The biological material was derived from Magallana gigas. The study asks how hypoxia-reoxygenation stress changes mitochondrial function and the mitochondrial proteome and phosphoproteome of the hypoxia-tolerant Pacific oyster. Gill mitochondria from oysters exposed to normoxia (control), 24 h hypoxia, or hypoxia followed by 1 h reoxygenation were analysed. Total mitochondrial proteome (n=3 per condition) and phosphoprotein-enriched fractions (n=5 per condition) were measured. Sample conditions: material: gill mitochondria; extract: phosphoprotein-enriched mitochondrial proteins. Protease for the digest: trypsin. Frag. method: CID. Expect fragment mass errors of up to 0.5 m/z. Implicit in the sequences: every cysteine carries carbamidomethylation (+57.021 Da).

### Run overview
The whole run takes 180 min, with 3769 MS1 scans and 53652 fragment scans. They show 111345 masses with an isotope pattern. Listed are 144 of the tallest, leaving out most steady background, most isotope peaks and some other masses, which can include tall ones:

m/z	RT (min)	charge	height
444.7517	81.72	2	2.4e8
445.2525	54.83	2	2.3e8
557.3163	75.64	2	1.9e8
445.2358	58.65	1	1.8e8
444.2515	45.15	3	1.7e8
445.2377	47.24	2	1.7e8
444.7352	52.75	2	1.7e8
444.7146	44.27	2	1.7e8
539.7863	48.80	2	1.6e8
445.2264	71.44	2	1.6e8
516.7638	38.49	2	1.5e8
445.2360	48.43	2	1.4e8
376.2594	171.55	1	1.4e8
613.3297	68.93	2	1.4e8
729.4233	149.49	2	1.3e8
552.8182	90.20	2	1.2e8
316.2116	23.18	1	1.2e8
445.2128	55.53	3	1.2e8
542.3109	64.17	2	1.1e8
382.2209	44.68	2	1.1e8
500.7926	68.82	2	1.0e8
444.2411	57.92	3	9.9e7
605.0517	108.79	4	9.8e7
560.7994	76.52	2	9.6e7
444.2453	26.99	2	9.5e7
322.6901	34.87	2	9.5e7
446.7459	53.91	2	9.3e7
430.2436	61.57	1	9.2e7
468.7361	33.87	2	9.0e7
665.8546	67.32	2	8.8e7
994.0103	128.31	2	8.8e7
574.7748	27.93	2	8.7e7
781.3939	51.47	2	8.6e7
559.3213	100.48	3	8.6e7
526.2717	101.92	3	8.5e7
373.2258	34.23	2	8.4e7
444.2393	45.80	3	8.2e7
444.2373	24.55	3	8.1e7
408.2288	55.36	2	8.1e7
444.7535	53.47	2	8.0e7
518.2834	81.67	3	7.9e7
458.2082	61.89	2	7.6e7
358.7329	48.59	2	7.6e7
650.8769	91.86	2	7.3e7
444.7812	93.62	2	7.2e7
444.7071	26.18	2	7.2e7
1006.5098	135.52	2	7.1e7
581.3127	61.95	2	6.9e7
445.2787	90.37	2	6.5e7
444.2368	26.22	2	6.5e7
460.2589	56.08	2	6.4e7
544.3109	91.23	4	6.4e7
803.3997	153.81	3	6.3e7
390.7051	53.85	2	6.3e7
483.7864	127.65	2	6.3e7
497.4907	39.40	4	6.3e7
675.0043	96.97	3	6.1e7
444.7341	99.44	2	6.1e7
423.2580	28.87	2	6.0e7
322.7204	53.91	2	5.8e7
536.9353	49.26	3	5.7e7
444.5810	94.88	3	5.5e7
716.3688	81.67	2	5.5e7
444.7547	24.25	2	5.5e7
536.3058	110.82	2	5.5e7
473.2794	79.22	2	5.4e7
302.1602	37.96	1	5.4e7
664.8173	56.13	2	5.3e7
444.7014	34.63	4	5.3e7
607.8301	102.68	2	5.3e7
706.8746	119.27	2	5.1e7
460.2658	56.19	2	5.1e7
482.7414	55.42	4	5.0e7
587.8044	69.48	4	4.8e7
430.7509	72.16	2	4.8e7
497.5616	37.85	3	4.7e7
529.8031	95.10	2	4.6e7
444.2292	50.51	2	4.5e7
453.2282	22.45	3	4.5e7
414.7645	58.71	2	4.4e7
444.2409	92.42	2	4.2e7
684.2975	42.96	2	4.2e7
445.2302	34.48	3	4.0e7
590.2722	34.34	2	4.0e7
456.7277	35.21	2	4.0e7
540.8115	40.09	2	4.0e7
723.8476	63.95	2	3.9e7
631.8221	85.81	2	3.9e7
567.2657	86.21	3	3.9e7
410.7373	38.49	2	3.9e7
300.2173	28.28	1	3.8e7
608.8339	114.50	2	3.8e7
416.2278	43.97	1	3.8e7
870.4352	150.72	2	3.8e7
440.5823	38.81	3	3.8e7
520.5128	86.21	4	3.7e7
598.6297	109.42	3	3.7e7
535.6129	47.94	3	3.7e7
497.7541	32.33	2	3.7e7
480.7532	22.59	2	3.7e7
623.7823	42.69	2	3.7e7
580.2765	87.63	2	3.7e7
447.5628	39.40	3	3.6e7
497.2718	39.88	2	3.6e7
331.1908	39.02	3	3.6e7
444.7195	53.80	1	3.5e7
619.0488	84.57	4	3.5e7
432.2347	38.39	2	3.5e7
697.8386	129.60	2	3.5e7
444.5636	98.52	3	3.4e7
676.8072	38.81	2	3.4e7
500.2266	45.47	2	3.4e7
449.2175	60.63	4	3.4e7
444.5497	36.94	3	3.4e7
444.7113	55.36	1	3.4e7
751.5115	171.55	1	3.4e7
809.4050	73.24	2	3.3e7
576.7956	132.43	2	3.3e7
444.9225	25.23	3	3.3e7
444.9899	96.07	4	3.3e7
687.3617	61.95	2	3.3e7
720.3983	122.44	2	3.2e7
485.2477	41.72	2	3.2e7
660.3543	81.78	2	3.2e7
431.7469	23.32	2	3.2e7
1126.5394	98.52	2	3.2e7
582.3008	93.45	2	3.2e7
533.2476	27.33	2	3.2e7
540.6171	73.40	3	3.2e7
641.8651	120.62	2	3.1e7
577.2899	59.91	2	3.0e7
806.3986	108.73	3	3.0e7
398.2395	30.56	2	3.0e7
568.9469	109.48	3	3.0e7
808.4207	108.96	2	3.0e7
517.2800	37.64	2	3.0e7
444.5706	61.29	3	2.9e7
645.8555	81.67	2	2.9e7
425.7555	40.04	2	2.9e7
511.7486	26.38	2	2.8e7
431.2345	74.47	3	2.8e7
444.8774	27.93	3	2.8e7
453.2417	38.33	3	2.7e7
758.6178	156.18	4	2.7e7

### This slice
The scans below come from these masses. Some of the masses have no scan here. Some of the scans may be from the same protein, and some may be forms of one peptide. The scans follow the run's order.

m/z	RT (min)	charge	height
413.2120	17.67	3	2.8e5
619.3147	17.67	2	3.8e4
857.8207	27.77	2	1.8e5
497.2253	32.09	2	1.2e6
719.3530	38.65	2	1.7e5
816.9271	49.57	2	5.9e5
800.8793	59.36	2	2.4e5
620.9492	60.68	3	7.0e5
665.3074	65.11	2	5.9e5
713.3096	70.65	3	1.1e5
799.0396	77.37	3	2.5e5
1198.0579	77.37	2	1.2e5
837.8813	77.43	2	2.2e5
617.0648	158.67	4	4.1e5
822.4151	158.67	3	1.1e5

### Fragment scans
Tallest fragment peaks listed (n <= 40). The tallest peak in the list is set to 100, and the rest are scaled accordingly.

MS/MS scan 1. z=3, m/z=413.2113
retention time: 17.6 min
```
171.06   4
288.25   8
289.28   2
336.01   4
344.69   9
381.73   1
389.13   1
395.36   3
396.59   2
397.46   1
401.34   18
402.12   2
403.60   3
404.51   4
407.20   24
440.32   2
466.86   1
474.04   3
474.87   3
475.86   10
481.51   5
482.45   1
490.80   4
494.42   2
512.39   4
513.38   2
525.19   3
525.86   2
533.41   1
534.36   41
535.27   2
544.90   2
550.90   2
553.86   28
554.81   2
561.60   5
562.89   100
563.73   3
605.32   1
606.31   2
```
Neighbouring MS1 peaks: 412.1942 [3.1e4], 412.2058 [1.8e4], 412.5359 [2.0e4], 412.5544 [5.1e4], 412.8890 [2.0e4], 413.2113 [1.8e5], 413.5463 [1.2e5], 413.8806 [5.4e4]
Matched peaks: 490.80 is y8++, 534.36 is y9++, 562.89 is y10++, 171.06 is b2+, 553.86 is y10-H2O++, 407.20 is precursor-H2O+++
Best hit: IGSTSISECKR
How sure: confident

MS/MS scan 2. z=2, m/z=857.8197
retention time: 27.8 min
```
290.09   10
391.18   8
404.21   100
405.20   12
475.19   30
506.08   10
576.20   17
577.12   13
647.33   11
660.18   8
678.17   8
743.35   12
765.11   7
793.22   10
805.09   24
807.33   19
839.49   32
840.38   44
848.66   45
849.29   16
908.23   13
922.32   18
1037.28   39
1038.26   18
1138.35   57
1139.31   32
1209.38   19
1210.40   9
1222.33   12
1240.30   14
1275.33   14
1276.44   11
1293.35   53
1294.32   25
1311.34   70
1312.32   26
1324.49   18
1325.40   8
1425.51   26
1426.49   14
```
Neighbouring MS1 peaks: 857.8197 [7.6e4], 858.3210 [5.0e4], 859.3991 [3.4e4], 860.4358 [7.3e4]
Matched peaks: 404.21 is y3+, 475.19 is y4+, 576.20 is y5+, 647.33 is y6+, 807.33 is y7+, 922.32 is y8+, 1037.28 is y9+, 1138.35 is y10+, 1209.38 is y11+, 1324.49 is y12+, 1425.51 is y13+, 391.18 is b3+, 506.08 is b4+, 577.12 is b5+, 678.17 is b6+, 793.22 is b7+, 908.23 is b8+, 1240.30 is b11+, 1311.34 is b12+, 660.18 is b6-H2O+, 1222.33 is b11-H2O+, 1293.35 is b12-H2O+, 765.11 is a7+, 290.09 is b2+ or y2-NH3+, 848.66 is precursor-H2O++, 405.20 is y3+ isotope, 1038.26 is y9+ isotope, 1210.40 is y11+ isotope, 1294.32 is b12-H2O+ isotope, 1312.32 is b12+ isotope, 1325.40 is y12+ isotope, 1426.49 is y13+ isotope
Best hit: CETDATDDCATAPCK
How sure: confident

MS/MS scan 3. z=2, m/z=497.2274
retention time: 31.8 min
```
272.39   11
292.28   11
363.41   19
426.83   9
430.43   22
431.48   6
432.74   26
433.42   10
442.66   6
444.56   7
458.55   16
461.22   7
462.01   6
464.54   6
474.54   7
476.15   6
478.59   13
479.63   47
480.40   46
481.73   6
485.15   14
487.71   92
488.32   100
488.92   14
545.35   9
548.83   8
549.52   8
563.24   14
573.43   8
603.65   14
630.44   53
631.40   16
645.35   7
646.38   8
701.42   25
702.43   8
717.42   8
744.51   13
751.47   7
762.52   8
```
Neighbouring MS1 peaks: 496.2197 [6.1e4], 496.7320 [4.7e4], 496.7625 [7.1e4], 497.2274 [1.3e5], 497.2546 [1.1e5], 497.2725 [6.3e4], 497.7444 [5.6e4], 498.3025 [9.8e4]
Matched peaks: no ion series assigned
Best hit: not identified

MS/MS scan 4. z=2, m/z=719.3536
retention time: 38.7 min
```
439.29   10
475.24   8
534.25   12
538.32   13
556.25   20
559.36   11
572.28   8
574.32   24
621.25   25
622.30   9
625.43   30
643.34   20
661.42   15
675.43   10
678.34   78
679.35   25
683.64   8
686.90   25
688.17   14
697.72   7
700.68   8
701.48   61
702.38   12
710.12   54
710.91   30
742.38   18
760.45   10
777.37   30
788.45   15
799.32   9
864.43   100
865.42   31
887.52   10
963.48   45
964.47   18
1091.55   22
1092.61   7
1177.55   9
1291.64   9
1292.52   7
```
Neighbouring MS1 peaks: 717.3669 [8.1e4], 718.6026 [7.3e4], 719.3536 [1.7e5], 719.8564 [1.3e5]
Matched peaks: 534.25 is y4+, 621.25 is y5+, 678.34 is y6+, 777.37 is y7+, 864.43 is y8+, 963.48 is y9+, 1091.55 is y11+, 625.43 is y13++, 475.24 is b6+, 574.32 is b7+, 661.42 is b8+, 760.45 is b9+, 1177.55 is b13+, 1291.64 is b14+, 556.25 is b7-H2O+, 643.34 is b8-H2O+, 742.38 is b9-H2O+, 799.32 is b10-H2O+, 710.12 is precursor-H2O++, 622.30 is y5+ isotope, 679.35 is y6+ isotope, 865.42 is y8+ isotope, 964.47 is y9+ isotope, 1092.61 is y11+ isotope, 1292.52 is b14+ isotope
Best hit: TSSAGAVSVGSCINK
How sure: confident

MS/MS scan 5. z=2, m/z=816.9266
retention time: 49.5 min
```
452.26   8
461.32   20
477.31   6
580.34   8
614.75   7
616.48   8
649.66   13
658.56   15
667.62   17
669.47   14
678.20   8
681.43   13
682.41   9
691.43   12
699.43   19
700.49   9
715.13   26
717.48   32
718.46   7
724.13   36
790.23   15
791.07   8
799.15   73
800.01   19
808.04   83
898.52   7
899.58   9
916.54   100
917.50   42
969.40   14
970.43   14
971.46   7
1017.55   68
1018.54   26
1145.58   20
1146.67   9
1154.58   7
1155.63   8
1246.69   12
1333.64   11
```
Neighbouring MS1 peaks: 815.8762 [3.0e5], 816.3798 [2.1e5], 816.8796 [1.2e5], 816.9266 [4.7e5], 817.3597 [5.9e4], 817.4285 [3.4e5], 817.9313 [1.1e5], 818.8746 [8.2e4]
Matched peaks: 461.32 is y4+, 691.43 is y6+, 916.54 is y8+, 1017.55 is y9+, 1145.58 is y10+, 1246.69 is y11+, 1333.64 is y12+, 667.62 is y12++, 724.13 is y13++, 616.48 is b6+, 717.48 is b7+, 898.52 is y8-H2O+, 899.58 is y8-NH3+, 614.75 is y11-H2O++, 658.56 is y12-H2O++, 715.13 is y13-H2O++, 699.43 is b7-H2O+, 1154.58 is b11-H2O+, 1155.63 is b11-NH3+, 808.04 is precursor-H2O++, 700.49 is b7-H2O+ isotope, 718.46 is b7+ isotope, 917.50 is y8+ isotope, 1018.54 is y9+ isotope, 1146.67 is y10+ isotope
Best hit: SVLSTQTPQTESNLK
How sure: confident

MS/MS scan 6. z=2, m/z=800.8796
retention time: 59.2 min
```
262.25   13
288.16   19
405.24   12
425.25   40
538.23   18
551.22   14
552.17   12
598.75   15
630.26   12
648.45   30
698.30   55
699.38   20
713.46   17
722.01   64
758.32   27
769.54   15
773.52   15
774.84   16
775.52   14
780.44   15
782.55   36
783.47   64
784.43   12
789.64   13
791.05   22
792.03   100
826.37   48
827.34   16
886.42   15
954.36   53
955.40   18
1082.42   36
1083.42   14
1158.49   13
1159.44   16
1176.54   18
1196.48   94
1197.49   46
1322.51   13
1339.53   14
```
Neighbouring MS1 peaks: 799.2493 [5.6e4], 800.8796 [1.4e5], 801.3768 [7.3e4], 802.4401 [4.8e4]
Matched peaks: 262.25 is y2+, 425.25 is y3+, 538.23 is y4+, 698.30 is y5+, 826.37 is y6+, 954.36 is y7+, 1082.42 is y8+, 1196.48 is y9+, 598.75 is y9++, 648.45 is y10++, 722.01 is y11++, 405.24 is b4+, 1176.54 is b10+, 1339.53 is b11+, 288.16 is b3-H2O+, 630.26 is b6-NH3+, 758.32 is b7-NH3+, 886.42 is b8-NH3+, 1158.49 is b10-H2O+, 1159.44 is b10-NH3+, 1322.51 is b11-NH3+, 792.03 is precursor-H2O++, 699.38 is y5+ isotope, 827.34 is y6+ isotope, 955.40 is y7+ isotope, 1083.42 is y8+ isotope, 1197.49 is y9+ isotope
Best hit: GTFVNQQQCLYDK
How sure: probable

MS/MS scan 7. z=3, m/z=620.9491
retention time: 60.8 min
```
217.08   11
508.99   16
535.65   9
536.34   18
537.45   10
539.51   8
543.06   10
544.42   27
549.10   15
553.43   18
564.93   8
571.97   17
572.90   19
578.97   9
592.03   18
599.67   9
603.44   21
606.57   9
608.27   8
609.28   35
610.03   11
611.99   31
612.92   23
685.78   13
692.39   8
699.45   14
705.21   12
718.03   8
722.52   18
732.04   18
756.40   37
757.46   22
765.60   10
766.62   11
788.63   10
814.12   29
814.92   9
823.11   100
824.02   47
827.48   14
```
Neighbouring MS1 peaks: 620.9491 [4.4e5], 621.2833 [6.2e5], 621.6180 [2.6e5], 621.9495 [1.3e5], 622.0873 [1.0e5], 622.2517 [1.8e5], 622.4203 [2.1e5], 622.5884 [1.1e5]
Matched peaks: 536.34 is y4+, 699.45 is y5+, 756.40 is y6+, 827.48 is y7+, 685.78 is y12++, 823.11 is y14++, 217.08 is b2+, 553.43 is b10++, 544.42 is b10-H2O++, 572.90 is b11-H2O++, 757.46 is y6+ isotope
Best hit: SENCKPCGTAGYFTIR
How sure: confident

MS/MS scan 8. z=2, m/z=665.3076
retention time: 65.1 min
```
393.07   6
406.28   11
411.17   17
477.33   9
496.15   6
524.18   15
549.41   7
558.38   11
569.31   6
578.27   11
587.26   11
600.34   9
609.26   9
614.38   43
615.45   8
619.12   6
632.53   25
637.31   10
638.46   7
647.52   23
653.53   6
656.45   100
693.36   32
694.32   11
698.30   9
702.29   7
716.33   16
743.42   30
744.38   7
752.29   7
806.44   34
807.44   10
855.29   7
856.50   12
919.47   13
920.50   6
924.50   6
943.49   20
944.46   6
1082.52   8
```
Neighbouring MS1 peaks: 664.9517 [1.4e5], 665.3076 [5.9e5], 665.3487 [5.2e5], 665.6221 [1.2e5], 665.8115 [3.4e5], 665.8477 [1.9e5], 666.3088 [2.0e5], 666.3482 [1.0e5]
Matched peaks: 406.28 is y4+, 477.33 is y5+, 578.27 is y6+, 693.36 is y7+, 806.44 is y8+, 919.47 is y9+, 1082.52 is y10+, 411.17 is b3+, 524.18 is b4+, 637.31 is b5+, 752.29 is b6+, 924.50 is b8+, 393.07 is b3-H2O+, 496.15 is a4+, 609.26 is a5+, 656.45 is precursor-H2O++, 694.32 is y7+ isotope, 807.44 is y8+ isotope, 920.50 is y9+ isotope
Best hit: CSYLLDTASSGR
How sure: confident

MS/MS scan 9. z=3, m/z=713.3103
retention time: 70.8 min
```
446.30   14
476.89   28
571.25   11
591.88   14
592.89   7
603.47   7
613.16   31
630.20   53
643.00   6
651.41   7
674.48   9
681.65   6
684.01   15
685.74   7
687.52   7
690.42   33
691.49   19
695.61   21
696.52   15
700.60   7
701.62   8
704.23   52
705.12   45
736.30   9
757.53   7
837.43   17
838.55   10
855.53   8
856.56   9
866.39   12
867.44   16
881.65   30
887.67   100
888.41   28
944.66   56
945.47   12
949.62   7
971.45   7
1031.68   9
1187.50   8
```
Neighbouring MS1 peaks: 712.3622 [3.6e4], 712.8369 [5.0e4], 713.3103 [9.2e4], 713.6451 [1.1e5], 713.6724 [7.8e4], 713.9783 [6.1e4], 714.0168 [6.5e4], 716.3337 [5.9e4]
Matched peaks: 949.62 is y8+, 684.01 is y12++, 757.53 is y13++, 887.67 is y15++, 944.66 is y16++, 630.20 is y16+++, 704.23 is b12++, 971.45 is b8-H2O+
Best hit: SYNPYFGCSIGCTDANRR
How sure: probable

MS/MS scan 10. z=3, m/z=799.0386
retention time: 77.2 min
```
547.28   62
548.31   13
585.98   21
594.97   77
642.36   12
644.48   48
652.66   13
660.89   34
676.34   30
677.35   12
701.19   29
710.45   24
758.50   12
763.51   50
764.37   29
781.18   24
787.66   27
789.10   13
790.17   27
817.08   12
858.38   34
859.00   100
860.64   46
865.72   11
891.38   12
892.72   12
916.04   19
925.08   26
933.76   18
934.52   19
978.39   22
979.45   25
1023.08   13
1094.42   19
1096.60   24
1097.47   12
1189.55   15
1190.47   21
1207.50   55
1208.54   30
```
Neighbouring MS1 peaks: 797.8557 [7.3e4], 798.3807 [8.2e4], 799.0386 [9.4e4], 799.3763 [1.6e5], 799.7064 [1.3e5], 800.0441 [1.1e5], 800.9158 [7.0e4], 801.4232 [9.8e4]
Matched peaks: 547.28 is y5+, 676.34 is y6+, 763.51 is y7+, 891.38 is y8+, 978.39 is y9+, 594.97 is y11++, 758.50 is y14++, 979.45 is b9+, 1094.42 is b10+, 1207.50 is b11+, 817.08 is b15++, 860.64 is b16++, 925.08 is b17++, 1023.08 is b19++, 1096.60 is b20++, 585.98 is y11-H2O++, 642.36 is y12-H2O++, 1189.55 is b11-H2O+, 916.04 is b17-H2O++, 548.31 is y5+ isotope, 677.35 is y6+ isotope, 764.37 is y7+ isotope, 1208.54 is b11+ isotope
Best hit: YTASNNDNVDLPLSQSEPVM[+15.9949]GK
How sure: probable

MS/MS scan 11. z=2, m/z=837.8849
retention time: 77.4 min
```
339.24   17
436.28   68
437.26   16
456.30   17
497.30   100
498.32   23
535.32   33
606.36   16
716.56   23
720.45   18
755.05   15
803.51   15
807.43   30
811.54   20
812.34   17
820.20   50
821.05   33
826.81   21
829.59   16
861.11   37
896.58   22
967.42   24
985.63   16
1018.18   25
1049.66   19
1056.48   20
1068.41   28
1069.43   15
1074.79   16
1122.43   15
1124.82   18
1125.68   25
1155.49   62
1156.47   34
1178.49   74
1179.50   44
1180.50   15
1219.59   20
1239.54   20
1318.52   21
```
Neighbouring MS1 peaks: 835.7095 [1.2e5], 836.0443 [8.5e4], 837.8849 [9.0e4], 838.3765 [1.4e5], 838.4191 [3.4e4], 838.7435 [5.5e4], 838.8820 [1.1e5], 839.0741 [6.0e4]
Matched peaks: 436.28 is y3+, 535.32 is y4+, 606.36 is y5+, 720.45 is y6+, 807.43 is y7+, 967.42 is y8+, 1068.41 is y9+, 1155.49 is y10+, 1318.52 is y11+, 716.56 is y12++, 1069.43 is b9+, 1239.54 is b11+, 339.24 is b3-H2O+, 1122.43 is b10-H2O+, 437.26 is y3+ isotope, 1156.47 is y10+ isotope
Best hit: ENLYSTCSNAVFNR
How sure: probable

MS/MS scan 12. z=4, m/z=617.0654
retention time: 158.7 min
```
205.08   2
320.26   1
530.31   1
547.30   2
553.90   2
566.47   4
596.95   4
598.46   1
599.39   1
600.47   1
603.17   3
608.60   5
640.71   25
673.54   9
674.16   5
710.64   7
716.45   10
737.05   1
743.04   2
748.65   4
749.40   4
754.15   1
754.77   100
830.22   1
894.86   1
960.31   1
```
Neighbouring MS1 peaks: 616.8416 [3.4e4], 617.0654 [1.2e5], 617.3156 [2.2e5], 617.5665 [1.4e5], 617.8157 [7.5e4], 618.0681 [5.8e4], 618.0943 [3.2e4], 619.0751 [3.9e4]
Matched peaks: 596.95 is y16+++, 640.71 is y17+++, 673.54 is y18+++, 716.45 is y19+++, 754.77 is y20+++, 547.30 is b5+
Best hit: GFDQVMESVDAIKDHVYALISK
How sure: probable

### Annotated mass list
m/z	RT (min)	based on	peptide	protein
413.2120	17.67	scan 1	IGSTSISECKR	a variant or close relative of Fibropellin-1 (A0A8W8JHD7)
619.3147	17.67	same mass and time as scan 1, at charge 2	IGSTSISECKR	a variant or close relative of Fibropellin-1 (A0A8W8JHD7)
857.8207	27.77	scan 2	CETDATDDCATAPCK	Fibropellin-1 (A0A8W8JHD7)
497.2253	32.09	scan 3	no label	-
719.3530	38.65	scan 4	TSSAGAVSVGSCINK	Fibropellin-1 (A0A8W8JHD7)
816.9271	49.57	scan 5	SVLSTQTPQTESNLK	Fibropellin-1 (A0A8W8JHD7)
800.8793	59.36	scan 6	GTFVNQQQCLYDK	a variant or close relative of Fibropellin-1 (A0A8W8JHD7)
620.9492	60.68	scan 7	SENCKPCGTAGYFTIR	a variant or close relative of Fibropellin-1 (A0A8W8JHD7)
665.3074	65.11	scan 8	CSYLLDTASSGR	Fibropellin-1 (A0A8W8JHD7)
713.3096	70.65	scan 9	SYNPYFGCSIGCTDANRR	a variant or close relative of Fibropellin-1 (A0A8W8JHD7)
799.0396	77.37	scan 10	YTASNNDNVDLPLSQSEPVM[+15.9949]GK	Fibropellin-1 (A0A8W8JHD7)
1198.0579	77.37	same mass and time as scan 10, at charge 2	YTASNNDNVDLPLSQSEPVM[+15.9949]GK	Fibropellin-1 (A0A8W8JHD7)
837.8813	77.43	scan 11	ENLYSTCSNAVFNR	Fibropellin-1 (A0A8W8JHD7)
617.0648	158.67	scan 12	GFDQVMESVDAIKDHVYALISK	tRNA wybutosine-synthesizing protein 5 (A0A8W8J2H4)
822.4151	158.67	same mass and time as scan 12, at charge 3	GFDQVMESVDAIKDHVYALISK	tRNA wybutosine-synthesizing protein 5 (A0A8W8J2H4)

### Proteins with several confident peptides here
- Scans 1, 2, 4, 5, 6, 7, 8, 9, 10 and 11: 10 peptides of Fibropellin-1 (A0A8W8JHD7, Magallana gigas) or of its close relatives.